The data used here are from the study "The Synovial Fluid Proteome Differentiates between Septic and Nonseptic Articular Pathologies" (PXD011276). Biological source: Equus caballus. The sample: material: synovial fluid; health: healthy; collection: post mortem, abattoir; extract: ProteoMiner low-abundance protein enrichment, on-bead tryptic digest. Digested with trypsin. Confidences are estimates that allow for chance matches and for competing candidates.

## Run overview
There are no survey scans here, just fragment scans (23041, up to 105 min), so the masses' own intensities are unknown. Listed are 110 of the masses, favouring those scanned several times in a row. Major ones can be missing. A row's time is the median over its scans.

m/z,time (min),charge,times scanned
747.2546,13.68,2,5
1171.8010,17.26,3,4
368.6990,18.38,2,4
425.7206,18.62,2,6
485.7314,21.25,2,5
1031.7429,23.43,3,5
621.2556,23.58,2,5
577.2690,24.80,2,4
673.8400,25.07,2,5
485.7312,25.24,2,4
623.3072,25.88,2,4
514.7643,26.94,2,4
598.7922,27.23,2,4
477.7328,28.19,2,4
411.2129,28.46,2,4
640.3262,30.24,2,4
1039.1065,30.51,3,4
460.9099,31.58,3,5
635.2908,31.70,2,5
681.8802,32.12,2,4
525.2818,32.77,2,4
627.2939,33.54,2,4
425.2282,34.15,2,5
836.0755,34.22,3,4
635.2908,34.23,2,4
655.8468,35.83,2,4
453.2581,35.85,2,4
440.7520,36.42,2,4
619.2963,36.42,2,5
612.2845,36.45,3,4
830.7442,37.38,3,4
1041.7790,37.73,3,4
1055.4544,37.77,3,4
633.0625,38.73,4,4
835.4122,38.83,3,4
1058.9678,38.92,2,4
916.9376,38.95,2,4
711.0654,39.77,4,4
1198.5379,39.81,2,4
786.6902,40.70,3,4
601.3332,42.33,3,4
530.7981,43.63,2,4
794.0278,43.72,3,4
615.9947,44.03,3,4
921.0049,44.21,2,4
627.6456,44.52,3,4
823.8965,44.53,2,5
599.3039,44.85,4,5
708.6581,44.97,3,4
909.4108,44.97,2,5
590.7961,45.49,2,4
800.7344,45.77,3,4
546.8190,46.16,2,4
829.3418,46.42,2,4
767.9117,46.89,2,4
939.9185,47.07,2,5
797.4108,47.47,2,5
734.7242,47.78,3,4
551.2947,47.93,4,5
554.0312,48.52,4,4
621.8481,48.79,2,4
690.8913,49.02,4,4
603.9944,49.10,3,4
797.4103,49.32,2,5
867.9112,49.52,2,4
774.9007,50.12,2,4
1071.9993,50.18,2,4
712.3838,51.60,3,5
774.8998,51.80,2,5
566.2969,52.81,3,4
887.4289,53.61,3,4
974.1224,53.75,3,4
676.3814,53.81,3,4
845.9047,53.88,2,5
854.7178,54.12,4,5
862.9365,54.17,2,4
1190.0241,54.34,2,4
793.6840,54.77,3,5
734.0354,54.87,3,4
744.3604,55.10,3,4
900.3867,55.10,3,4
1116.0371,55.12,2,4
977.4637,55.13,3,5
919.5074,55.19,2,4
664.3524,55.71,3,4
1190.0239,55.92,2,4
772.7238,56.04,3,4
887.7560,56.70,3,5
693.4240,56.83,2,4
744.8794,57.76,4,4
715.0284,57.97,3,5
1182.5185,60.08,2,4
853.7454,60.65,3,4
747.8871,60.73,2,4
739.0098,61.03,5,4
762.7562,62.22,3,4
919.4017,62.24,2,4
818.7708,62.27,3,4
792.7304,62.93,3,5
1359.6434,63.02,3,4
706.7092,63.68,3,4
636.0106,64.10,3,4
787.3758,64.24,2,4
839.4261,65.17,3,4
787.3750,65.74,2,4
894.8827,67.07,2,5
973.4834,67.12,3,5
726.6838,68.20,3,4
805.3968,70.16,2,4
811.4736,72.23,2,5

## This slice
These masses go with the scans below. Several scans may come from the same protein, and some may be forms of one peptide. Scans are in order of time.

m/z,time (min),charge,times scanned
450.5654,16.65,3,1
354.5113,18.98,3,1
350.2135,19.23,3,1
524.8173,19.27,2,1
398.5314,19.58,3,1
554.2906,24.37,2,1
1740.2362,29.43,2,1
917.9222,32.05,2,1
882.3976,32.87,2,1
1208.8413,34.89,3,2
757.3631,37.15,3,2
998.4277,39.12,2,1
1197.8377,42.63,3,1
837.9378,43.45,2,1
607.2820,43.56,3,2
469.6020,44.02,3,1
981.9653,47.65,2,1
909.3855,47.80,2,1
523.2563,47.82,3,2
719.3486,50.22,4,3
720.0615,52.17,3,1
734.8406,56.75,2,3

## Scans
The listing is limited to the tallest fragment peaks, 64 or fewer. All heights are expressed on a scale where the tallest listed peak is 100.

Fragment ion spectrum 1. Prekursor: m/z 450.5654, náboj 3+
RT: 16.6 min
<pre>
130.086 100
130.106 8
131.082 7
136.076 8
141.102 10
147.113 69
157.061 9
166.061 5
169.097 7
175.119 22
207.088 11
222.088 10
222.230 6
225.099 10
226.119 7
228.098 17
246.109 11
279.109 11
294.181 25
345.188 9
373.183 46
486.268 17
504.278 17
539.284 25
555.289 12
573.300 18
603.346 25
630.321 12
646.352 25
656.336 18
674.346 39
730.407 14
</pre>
Candidates:
* RSEISTHSSAFK, 0.99
Fragment matches: 130.086 [y1-NH3], 147.113 [y1], 207.088 [internal HS-H2O], 225.099 [internal HS], 228.098 [internal SSA-H2O], 246.109 [internal SSA], 294.181 [y2], 345.188 [a3], 373.183 [b3], 486.268 [b4], 539.284 [y5], 555.289 [b5-H2O], 573.300 [b5], 646.352 [a6], 656.336 [b6-H2O], 674.346 [b6]

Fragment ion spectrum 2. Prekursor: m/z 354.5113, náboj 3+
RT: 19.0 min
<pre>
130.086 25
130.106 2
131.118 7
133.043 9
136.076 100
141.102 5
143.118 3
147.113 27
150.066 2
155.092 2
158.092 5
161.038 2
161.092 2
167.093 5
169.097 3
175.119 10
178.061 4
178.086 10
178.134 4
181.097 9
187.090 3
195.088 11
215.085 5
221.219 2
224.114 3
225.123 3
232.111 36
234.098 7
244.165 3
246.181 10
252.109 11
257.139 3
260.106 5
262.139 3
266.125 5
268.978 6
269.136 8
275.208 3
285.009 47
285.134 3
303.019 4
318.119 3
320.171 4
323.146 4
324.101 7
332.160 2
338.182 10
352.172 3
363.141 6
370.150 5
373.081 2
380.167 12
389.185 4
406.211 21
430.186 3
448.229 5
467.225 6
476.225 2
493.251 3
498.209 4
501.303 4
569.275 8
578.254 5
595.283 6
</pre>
Candidates:
* GGHQLYC(cam)VK, 0.99
Fragment matches: 130.086 [y1-NH3], 133.043 [C(cam) immonium], 136.076 [Y immonium], 147.113 [y1], 167.093 [internal GH-CO], 195.088 [internal GH], 224.114 [a3], 232.111 [internal C(cam)V-CO], 234.098 [b3-H2O], 246.181 [y2], 252.109 [b3], 260.106 [internal C(cam)V], 266.125 [internal HQ], 323.146 [internal GHQ], 324.101 [internal YC(cam)], 352.172 [a4], 363.141 [b4-NH3], 380.167 [b4], 389.185 [y3-NH3], 406.211 [y3], 476.225 [b5-NH3], 493.251 [b5], 569.275 [y4]

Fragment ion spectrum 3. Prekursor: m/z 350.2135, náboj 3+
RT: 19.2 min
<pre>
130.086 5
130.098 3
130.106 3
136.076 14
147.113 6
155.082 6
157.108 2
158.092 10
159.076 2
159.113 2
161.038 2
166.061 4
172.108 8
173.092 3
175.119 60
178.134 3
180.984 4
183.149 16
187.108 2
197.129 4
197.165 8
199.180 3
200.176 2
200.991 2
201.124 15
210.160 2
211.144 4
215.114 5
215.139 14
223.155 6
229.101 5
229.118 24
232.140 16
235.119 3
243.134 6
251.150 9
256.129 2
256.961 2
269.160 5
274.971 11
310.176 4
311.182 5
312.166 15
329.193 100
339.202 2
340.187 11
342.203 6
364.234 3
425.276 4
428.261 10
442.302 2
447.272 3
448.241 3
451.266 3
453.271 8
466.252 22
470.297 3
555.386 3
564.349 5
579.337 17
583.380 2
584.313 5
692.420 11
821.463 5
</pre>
Candidates:
* KVEILHPGR, 0.99
Fragment matches: 155.082 [internal PG], 157.108 [y1-H2O], 158.092 [y1-NH3], 175.119 [y1], 200.176 [a2], 201.124 [internal VE-CO], 210.160 [b2-H2O], 211.144 [b2-NH3], 215.114 [y2-NH3], 215.139 [internal EI-CO], 223.155 [internal LH-CO], 229.118 [internal VE], 232.140 [y2], 235.119 [internal HP], 243.134 [internal EI], 251.150 [internal LH], 311.182 [y3-H2O], 312.166 [y3-NH3], 329.193 [y3], 339.202 [b3-H2O], 340.187 [b3-NH3], 342.203 [internal VEI], 364.234 [internal ILH], 442.302 [a4], 448.241 [y4-H2O], 453.271 [b4-NH3], 466.252 [y4], 470.297 [b4], 555.386 [a5], 579.337 [y5], 583.380 [b5], 692.420 [y6], 821.463 [y7]

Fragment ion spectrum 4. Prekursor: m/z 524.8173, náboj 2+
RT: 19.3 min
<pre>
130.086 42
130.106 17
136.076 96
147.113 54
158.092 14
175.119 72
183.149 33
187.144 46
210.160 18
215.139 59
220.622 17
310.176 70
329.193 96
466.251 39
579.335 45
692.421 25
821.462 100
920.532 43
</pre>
The same neutral mass as scan 3, at another charge and at about the same time. The peaks in common include that scan's y1, y3, y4, y5, y6 and y7.
Candidates:
* KVEILHPGR, 0.99
Fragment matches: 158.092 [y1-NH3], 175.119 [y1], 210.160 [b2-H2O], 329.193 [y3], 466.251 [y4], 579.335 [y5], 692.421 [y6], 821.462 [y7], 920.532 [y8]

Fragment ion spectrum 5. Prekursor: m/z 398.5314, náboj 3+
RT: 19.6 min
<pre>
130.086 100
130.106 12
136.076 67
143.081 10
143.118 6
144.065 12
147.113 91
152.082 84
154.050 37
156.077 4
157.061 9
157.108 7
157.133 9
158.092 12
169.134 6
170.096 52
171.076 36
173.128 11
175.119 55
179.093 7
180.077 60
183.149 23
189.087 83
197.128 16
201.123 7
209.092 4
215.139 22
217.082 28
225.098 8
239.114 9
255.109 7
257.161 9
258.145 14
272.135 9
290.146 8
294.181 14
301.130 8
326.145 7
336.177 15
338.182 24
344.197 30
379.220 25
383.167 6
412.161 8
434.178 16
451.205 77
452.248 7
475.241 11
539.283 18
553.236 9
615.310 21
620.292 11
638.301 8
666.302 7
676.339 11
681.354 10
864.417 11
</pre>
Against scan 1, the neutral mass is about 156.10 Da lighter. Recurring here: scan 1's y1, y2 and y5. Shifted by that mass: that scan's b3 to 217.082 (b2 here).
Candidates:
* SEISTHSSAFK, 0.99
Fragment matches: 130.086 [y1-NH3], 147.113 [y1], 189.087 [a2], 217.082 [b2], 294.181 [y2], 326.145 [internal STH], 383.167 [internal HSSA], 452.248 [y4], 539.283 [y5], 676.339 [y6], 864.417 [y8]

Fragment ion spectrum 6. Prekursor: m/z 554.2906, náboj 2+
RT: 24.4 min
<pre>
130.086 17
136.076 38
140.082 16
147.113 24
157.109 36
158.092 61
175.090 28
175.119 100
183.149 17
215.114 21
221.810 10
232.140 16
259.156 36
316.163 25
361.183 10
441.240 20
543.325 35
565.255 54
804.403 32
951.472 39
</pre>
Candidates:
* RFTC(cam)PLTGR, 0.99
Fragment matches: 157.109 [y1-H2O], 158.092 [y1-NH3], 175.119 [y1], 215.114 [y2-NH3], 232.140 [y2], 316.163 [y3-NH3], 543.325 [y5], 565.255 [b4], 804.403 [y7], 951.472 [y8]

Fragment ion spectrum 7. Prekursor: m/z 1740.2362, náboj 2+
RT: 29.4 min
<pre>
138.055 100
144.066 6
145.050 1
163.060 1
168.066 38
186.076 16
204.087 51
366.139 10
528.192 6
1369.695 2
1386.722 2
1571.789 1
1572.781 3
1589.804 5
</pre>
Candidates: none found

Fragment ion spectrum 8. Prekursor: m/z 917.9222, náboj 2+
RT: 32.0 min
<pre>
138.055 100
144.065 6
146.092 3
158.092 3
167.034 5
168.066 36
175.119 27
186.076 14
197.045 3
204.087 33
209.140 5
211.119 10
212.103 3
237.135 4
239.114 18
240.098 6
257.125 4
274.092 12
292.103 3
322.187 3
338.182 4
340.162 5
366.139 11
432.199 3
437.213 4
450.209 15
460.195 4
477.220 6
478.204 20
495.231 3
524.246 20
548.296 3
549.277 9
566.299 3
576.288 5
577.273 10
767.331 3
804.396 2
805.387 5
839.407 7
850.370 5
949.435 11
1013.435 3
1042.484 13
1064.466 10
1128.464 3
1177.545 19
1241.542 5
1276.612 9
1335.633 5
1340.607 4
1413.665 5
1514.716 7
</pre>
Candidates:
* QQTHVLDVM(ox)QDSFDR, 0.99
Fragment matches: 158.092 [y1-NH3], 175.119 [y1], 239.114 [b2-H2O], 240.098 [b2-NH3], 257.125 [b2], 338.182 [internal THV], 340.162 [b3-H2O], 437.213 [y3], 477.220 [b4-H2O], 478.204 [b4-NH3], 495.231 [b4], 524.246 [y4], 576.288 [b5-H2O], 577.273 [b5-NH3], 767.331 [y6], 804.396 [b7-H2O], 805.387 [b7-NH3], 850.370 [y7-CH4SO], 949.435 [y8-CH4SO], 1013.435 [y8], 1064.466 [y9-CH4SO], 1128.464 [y9], 1177.545 [y10-CH4SO], 1241.542 [y10], 1276.612 [y11-CH4SO], 1340.607 [y11], 1413.665 [y12-CH4SO], 1514.716 [y13-CH4SO]

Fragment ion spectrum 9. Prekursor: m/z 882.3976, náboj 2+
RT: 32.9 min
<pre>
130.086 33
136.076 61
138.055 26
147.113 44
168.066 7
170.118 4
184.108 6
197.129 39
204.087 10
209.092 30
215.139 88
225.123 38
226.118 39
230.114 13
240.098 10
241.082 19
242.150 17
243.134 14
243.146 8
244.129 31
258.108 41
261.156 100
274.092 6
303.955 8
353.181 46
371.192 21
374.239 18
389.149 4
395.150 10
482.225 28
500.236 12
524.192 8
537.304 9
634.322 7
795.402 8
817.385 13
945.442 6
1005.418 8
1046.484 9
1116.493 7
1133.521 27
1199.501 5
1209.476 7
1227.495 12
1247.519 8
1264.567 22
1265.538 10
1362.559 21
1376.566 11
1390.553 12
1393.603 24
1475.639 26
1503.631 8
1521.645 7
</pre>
Candidates: no reliable match

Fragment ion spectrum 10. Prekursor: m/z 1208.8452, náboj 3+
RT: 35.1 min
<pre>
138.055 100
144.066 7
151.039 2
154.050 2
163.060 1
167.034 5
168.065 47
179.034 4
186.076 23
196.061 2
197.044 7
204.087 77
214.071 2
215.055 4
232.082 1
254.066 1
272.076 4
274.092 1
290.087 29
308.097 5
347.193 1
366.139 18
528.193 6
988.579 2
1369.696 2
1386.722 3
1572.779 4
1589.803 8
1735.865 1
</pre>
Candidates: unidentified

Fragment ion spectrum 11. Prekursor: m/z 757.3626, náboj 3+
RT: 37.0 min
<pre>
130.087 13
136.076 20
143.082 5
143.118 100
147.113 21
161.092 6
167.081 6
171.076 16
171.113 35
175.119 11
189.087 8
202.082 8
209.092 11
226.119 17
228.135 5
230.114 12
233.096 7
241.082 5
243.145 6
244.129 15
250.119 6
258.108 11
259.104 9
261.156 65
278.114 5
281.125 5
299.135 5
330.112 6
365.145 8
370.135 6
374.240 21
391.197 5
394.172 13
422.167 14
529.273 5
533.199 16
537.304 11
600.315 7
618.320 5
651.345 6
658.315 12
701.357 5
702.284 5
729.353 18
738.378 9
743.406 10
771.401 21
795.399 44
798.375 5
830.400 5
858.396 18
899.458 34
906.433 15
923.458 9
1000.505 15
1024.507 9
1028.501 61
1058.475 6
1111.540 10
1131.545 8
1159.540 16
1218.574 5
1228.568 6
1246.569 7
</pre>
Candidates:
* AVSDRELQEMSTQGSNYINK, 0.99
Fragment matches: 130.087 [y1-NH3], 136.076 [Y immonium], 143.118 [a2], 147.113 [y1], 161.092 [internal ST-CO], 171.076 [internal ST-H2O], 171.113 [b2], 189.087 [internal ST], 202.082 [internal SN], 228.135 [internal IN], 230.114 [internal TQ], 243.145 [y2-H2O], 244.129 [y2-NH3], 250.119 [internal NY-CO], 258.108 [internal QE], 259.104 [internal GSN], 261.156 [y2], 278.114 [internal NY], 365.145 [internal SNY], 374.240 [y3], 391.197 [internal NYI], 422.167 [internal GSNY], 529.273 [b5], 537.304 [y4], 651.345 [y5], 658.315 [b6], 738.378 [y6], 743.406 [a7], 771.401 [b7], 795.399 [y7], 798.375 [y14-NH3++], 899.458 [b8], 906.433 [y8-NH3], 923.458 [y8], 1000.505 [a9], 1024.507 [y9], 1028.501 [b9], 1111.540 [y10], 1131.545 [a10], 1159.540 [b10], 1218.574 [a11], 1228.568 [b11-H2O], 1246.569 [b11]

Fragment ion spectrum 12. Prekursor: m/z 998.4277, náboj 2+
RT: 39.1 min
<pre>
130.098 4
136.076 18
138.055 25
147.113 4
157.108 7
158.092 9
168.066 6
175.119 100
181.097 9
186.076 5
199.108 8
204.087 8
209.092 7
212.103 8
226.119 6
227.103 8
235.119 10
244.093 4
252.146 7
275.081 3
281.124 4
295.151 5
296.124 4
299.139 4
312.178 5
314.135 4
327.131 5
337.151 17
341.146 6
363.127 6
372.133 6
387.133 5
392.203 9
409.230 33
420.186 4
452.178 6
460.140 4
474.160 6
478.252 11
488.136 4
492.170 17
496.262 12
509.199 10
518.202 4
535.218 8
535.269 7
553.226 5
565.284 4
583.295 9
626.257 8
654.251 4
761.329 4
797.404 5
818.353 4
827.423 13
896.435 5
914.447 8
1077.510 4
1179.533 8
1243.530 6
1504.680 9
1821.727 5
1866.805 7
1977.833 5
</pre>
Candidates:
* EPQDTYYYSPFSSPHR and a sodium ion in place of a proton (+21.982 Da), position not fixed by the fragments, 0.90
Fragment matches: 136.076 [Y immonium], 157.108 [y1-H2O], 158.092 [y1-NH3], 175.119 [y1], 199.108 [a2], 209.092 [b2-H2O], 226.119 [internal PQ], 227.103 [b2], 235.119 [internal PH], 295.151 [y2-NH3], 299.139 [internal YY-CO], 312.178 [y2], 327.131 [internal YY], 337.151 [b3-H2O], 363.127 [internal PQD(na)], 392.203 [y3-NH3], 409.230 [y3], 474.160 [b4-H2O], 478.252 [y4-H2O], 492.170 [b4], 496.262 [y4], 565.284 [y5-H2O], 583.295 [y5], 827.423 [y7], 896.435 [y8-H2O], 914.447 [y8], 1077.510 [y9], 1504.680 [y12], 1821.727 [b15], 1866.805 [y15]

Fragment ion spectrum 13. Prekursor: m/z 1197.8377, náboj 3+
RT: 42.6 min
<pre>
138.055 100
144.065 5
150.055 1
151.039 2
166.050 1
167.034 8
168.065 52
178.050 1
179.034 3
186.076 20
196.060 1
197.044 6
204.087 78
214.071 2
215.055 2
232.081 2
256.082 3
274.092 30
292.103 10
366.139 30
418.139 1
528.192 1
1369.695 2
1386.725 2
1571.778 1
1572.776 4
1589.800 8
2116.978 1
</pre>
Candidates: not identified

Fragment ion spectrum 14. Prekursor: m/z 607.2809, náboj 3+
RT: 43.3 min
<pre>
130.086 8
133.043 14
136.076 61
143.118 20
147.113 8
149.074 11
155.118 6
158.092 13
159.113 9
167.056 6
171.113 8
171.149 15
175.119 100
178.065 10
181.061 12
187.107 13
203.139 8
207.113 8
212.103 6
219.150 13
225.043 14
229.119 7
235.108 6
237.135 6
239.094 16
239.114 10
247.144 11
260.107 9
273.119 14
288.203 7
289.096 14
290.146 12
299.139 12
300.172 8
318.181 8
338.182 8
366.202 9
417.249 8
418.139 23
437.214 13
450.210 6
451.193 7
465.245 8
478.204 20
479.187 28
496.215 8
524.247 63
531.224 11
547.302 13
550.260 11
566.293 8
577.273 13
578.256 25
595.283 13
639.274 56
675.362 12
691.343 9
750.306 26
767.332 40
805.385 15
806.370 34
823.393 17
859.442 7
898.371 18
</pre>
Against scan 8, this peptide measures about 15.01 Da lighter. The peaks in common include that scan's y1, y3, y4 and y6.
Candidates:
* QQ(deam)THVLDVMQDSFDR, 0.85
Fragment matches: 158.092 [y1-NH3], 175.119 [y1], 207.113 [internal SF-CO], 229.119 [internal LD], 235.108 [internal SF], 237.135 [internal HV], 239.114 [internal TH], 260.107 [internal MQ], 273.119 [y2-NH3], 290.146 [y2], 338.182 [internal THV], 437.214 [y3], 465.245 [internal HVLD], 478.204 [b4-H2O], 479.187 [b4-NH3], 496.215 [b4], 524.247 [y4], 577.273 [b5-H2O], 578.256 [b5-NH3], 595.283 [b5], 639.274 [y5], 691.343 [b6-NH3], 750.306 [y6-NH3], 767.332 [y6], 805.385 [b7-H2O], 806.370 [b7-NH3], 823.393 [b7], 898.371 [y7]

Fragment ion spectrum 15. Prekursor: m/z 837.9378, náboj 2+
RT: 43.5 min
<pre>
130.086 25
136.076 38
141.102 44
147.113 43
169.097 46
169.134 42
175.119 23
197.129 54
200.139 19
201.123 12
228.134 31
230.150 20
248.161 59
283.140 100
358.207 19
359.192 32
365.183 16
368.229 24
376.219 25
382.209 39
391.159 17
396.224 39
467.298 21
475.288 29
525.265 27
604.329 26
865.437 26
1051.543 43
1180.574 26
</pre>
Candidates:
* VPANLESVNFEVQTK, 0.99
Fragment matches: 130.086 [y1-NH3], 141.102 [internal PA-CO], 147.113 [y1], 169.097 [internal PA], 169.134 [a2], 197.129 [b2], 200.139 [internal NL-CO], 228.134 [internal NL], 230.150 [y2-H2O], 248.161 [y2], 283.140 [internal PAN], 358.207 [y3-H2O], 359.192 [y3-NH3], 365.183 [b4-NH3], 376.219 [y3], 382.209 [b4], 391.159 [internal NFE], 396.224 [internal PANL], 475.288 [y4], 525.265 [internal PANLE], 604.329 [y5], 865.437 [y7], 1051.543 [y9], 1180.574 [y10]

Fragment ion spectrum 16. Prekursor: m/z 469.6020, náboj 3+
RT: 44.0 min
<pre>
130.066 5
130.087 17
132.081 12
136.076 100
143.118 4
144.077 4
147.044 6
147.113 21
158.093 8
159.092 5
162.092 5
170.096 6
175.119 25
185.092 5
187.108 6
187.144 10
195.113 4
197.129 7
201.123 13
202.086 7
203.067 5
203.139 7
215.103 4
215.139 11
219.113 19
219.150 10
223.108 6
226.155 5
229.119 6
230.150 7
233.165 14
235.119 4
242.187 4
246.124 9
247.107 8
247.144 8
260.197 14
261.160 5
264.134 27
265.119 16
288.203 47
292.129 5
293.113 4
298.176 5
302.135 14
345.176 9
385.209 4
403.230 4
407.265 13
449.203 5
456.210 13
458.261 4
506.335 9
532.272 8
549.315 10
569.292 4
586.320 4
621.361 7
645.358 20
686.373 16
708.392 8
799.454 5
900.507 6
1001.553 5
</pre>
Candidates:
* TKDLQLSDVFLK, 0.99
Fragment matches: 130.087 [y1-NH3], 147.113 [y1], 230.150 [b2], 242.187 [y2-H2O], 260.197 [y2], 345.176 [b3], 385.209 [b7-NH3++], 407.265 [y3], 458.261 [b4], 506.335 [y4], 569.292 [b5-NH3], 586.320 [b5], 621.361 [y5], 708.392 [y6]
Another precursor seems to contribute: YEITTIHNLFR, charge 3, m/z 469.58; its peaks: 175.119 [y1], 293.113 [b2], 549.315 [y4], 686.373 [y5], 799.454 [y6], 900.507 [y7], 1001.553 [y8]

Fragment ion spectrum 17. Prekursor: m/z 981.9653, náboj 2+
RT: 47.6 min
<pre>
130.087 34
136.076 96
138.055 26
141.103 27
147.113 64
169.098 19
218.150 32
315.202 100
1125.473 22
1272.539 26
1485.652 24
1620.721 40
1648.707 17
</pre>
Candidates:
* C(cam)PFPSRPEN(-nh3)GFVNYPAK, 0.30
Fragment matches: 130.087 [y1-NH3], 136.076 [Y immonium], 141.103 [internal PA-CO], 147.113 [y1], 169.098 [internal PA], 218.150 [y2], 315.202 [y3], 1125.473 [b10], 1272.539 [b11], 1485.652 [b13], 1620.721 [a14], 1648.707 [b14]

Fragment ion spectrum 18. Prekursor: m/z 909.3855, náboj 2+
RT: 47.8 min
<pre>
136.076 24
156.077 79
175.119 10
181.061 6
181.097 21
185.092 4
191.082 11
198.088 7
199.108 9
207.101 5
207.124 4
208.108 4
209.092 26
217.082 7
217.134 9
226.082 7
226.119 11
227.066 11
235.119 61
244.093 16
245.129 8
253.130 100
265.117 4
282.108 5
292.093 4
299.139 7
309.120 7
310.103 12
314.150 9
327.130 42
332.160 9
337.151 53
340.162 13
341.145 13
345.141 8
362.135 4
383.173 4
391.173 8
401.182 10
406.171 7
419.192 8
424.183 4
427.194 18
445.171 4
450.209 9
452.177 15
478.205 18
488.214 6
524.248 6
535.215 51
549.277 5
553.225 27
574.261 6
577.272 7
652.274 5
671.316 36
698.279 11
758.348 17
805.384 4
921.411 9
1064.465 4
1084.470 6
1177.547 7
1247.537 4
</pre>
Candidates:
* EPQDTYYYSPFSSPH, 0.99
Fragment matches: 136.076 [Y immonium], 156.077 [y1], 185.092 [internal SP], 199.108 [a2], 209.092 [b2-H2O], 217.082 [internal DT], 217.134 [internal PF-CO], 226.119 [internal PQ], 235.119 [y2-H2O], 244.093 [internal QD], 245.129 [internal PF], 253.130 [y2], 265.117 [internal TY], 314.150 [internal SPF-H2O], 327.130 [internal QDT-H2O], 332.160 [internal SPF], 337.151 [b3-H2O], 340.162 [y3], 341.145 [internal PQD], 345.141 [internal QDT], 419.192 [internal SPFS], 427.194 [y4], 452.177 [b4-H2O], 553.225 [b5-H2O], 574.261 [y5], 671.316 [y6], 758.348 [y7], 921.411 [y8], 1084.470 [y9], 1247.537 [y10]

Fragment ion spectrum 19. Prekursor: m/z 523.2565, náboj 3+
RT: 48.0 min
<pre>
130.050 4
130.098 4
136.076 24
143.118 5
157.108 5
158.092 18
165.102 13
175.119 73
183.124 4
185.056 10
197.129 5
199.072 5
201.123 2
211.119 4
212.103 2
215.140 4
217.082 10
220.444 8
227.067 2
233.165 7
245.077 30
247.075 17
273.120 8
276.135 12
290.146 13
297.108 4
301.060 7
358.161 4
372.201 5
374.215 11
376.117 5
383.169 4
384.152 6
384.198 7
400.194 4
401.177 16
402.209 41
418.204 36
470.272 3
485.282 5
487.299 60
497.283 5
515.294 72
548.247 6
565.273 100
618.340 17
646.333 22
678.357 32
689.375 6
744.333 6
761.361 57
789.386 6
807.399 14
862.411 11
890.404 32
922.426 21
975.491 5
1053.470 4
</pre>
Candidates:
* RASSIMDELFQDR, 0.99
Fragment matches: 157.108 [y1-H2O], 158.092 [b3++], 175.119 [y1], 201.123 [internal SI], 211.119 [b2-NH3], 217.082 [internal DE-CO], 227.067 [internal DE-H2O], 245.077 [internal DE], 247.075 [internal MD], 273.120 [y2-NH3], 276.135 [internal FQ], 290.146 [y2], 358.161 [internal DEL], 374.215 [a4], 376.117 [internal MDE], 384.198 [b4-H2O], 400.194 [y3-H2O], 401.177 [y3-NH3], 402.209 [b4], 418.204 [y3], 487.299 [a5], 497.283 [b5-H2O], 515.294 [b5], 548.247 [y4-NH3], 565.273 [y4], 618.340 [a6], 646.333 [b6], 678.357 [y5], 744.333 [b7-NH3], 761.361 [b7], 789.386 [y6-H2O], 807.399 [y6], 862.411 [a8], 890.404 [b8], 922.426 [y7], 1053.470 [y8]

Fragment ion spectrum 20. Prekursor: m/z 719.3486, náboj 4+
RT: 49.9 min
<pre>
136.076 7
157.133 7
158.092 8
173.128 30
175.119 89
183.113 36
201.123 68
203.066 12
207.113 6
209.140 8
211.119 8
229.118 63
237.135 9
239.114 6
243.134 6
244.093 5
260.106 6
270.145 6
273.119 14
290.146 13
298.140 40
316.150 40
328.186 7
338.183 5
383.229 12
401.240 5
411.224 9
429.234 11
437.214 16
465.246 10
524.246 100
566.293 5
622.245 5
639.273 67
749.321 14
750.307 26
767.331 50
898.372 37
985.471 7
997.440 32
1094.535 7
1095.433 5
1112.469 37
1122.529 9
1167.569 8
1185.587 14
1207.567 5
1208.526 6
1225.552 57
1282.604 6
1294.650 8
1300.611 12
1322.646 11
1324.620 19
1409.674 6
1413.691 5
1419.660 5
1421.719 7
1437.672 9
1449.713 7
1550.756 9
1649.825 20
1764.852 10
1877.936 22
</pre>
Against scan 8, the neutral mass is about 1039.54 Da heavier. Recurring here: scan 8's y1, y3, y4 and y6.
Candidates:
* IDSLLENDRQQTHVLDVMQDSFDR, 0.99
Fragment matches: 158.092 [y1-NH3], 175.119 [y1], 201.123 [a2], 203.066 [internal DS], 209.140 [internal HV-CO], 211.119 [internal TH-CO], 229.118 [b2], 237.135 [internal HV], 239.114 [internal TH], 243.134 [internal LE], 244.093 [internal EN], 260.106 [internal MQ], 273.119 [y2-NH3], 290.146 [y2], 298.140 [b3-H2O], 316.150 [b3], 328.186 [internal VLD], 338.183 [internal THV], 401.240 [a4], 411.224 [b4-H2O], 429.234 [b4], 437.214 [y3], 465.246 [internal HVLD], 524.246 [y4], 622.245 [y5-NH3], 639.273 [y5], 749.321 [y6-H2O], 750.307 [y6-NH3], 767.331 [y6], 898.372 [y7], 997.440 [y8], 1095.433 [y9-NH3], 1112.469 [y9], 1167.569 [b10-NH3], 1208.526 [y10-NH3], 1225.552 [y10], 1294.650 [b11-H2O], 1324.620 [y11], 1413.691 [b12], 1550.756 [b13], 1649.825 [b14], 1877.936 [b16]

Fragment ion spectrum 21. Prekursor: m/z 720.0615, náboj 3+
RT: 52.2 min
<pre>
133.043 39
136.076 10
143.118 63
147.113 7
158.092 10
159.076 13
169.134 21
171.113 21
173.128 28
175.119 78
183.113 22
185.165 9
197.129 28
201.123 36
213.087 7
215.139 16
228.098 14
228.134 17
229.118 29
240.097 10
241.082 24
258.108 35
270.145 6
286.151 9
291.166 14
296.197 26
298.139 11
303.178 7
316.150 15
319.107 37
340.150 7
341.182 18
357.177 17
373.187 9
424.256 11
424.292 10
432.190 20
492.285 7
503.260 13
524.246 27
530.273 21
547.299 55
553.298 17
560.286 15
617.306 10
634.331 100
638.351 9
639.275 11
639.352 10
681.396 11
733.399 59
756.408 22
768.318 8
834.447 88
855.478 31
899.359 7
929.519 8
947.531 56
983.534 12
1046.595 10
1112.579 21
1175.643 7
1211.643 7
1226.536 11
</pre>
Candidates:
* TGC(cam)LKPVVQEVLTVSPFQR, 0.99
Fragment matches: 133.043 [C(cam) immonium], 158.092 [y1-NH3], 159.076 [b2], 169.134 [internal PV-CO], 173.128 [internal TV-CO], 175.119 [y1], 183.113 [internal TV-H2O], 197.129 [internal PV], 201.123 [internal TV], 215.139 [internal LT], 228.134 [internal VQ], 229.118 [internal EV], 240.097 [internal QE-H2O], 258.108 [internal QE], 286.151 [y2-NH3], 296.197 [internal PVV], 303.178 [y2], 319.107 [b3], 357.177 [internal VQE], 373.187 [internal PFQ], 424.256 [internal PVVQ], 424.292 [internal KPVV], 432.190 [b4], 530.273 [y4-NH3], 547.299 [y4], 553.298 [internal PVVQE], 560.286 [b5], 617.306 [y5-NH3], 634.331 [y5], 733.399 [y6], 756.408 [b7], 834.447 [y7], 855.478 [b8], 929.519 [y8-H2O], 947.531 [y8], 983.534 [b9], 1046.595 [y9], 1112.579 [b10], 1175.643 [y10], 1211.643 [b11]

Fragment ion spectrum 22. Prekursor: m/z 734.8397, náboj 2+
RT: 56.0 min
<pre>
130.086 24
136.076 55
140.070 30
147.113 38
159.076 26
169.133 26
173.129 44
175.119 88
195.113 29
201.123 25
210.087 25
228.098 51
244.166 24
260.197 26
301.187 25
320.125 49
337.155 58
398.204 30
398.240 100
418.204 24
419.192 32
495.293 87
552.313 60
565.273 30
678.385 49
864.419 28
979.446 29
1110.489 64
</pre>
Relative to scan 19, the neutral mass is about 99.08 Da lighter. Shared peaks include scan 19's y1, y3 and y4.
Candidates:
* ASSIMDE(cam)LFQDR, 0.70
Fragment matches: 159.076 [b2], 175.119 [y1], 228.098 [b3-H2O], 418.204 [y3], 565.273 [y4], 864.419 [y6], 979.446 [y7], 1110.489 [y8]

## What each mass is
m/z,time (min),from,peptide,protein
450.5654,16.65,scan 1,RSEISTHSSAFK,Complement component C6 (A0A5F5PZ48)
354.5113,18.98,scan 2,GGHQLYC(cam)VK,Complement component C6 (A0A5F5PZ48)
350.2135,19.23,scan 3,KVEILHPGR,Complement component C6 (A0A5F5PZ48)
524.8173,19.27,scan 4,KVEILHPGR,Complement component C6 (A0A5F5PZ48)
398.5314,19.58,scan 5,SEISTHSSAFK,Complement component C6 (A0A5F5PZ48)
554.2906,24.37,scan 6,RFTC(cam)PLTGR,APOH
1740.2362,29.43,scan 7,unknown,-
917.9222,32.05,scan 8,QQTHVLDVM(ox)QDSFDR,CLU
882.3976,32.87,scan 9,unknown,-
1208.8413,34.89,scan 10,unknown,-
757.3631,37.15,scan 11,AVSDRELQEMSTQGSNYINK,CLU
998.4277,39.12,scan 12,"EPQDTYYYSPFSSPHR plus a sodium ion in place of a proton (+21.982 Da), site not determined",CLU
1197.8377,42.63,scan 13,unknown,-
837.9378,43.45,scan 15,VPANLESVNFEVQTK,Complement component C6 (A0A5F5PZ48)
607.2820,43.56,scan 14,QQ(deam)THVLDVMQDSFDR,CLU
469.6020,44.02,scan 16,TKDLQLSDVFLK,Complement component C6 (A0A5F5PZ48)
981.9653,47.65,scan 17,C(cam)PFPSRPEN(-nh3)GFVNYPAK (only a guess),"APOH, if the peptide is right"
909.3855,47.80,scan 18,EPQDTYYYSPFSSPH,CLU
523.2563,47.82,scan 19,RASSIMDELFQDR,CLU
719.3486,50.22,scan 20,IDSLLENDRQQTHVLDVMQDSFDR,CLU
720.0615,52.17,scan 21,TGC(cam)LKPVVQEVLTVSPFQR,Complement component C6 (A0A5F5PZ48)
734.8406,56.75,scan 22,ASSIMDE(cam)LFQDR (uncertain),"CLU, if the peptide is right"

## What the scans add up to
- Scans 1, 2, 3, 4, 5, 15, 16 and 21: 7 peptides of Complement component C6 (C6, A0A5F5PZ48). These scans cover residues 252-266, 309-320, 349-360, 722-740, 911-919 and 943-951 of its 954 residues.
- Scans 8, 11, 12, 14, 18, 19 and 20: 6 peptides of Clusterin (CLU, Q29482). These scans cover residues 24-43, 158-193 and 198-213 of its 449 residues. Scan 22 may belong here too.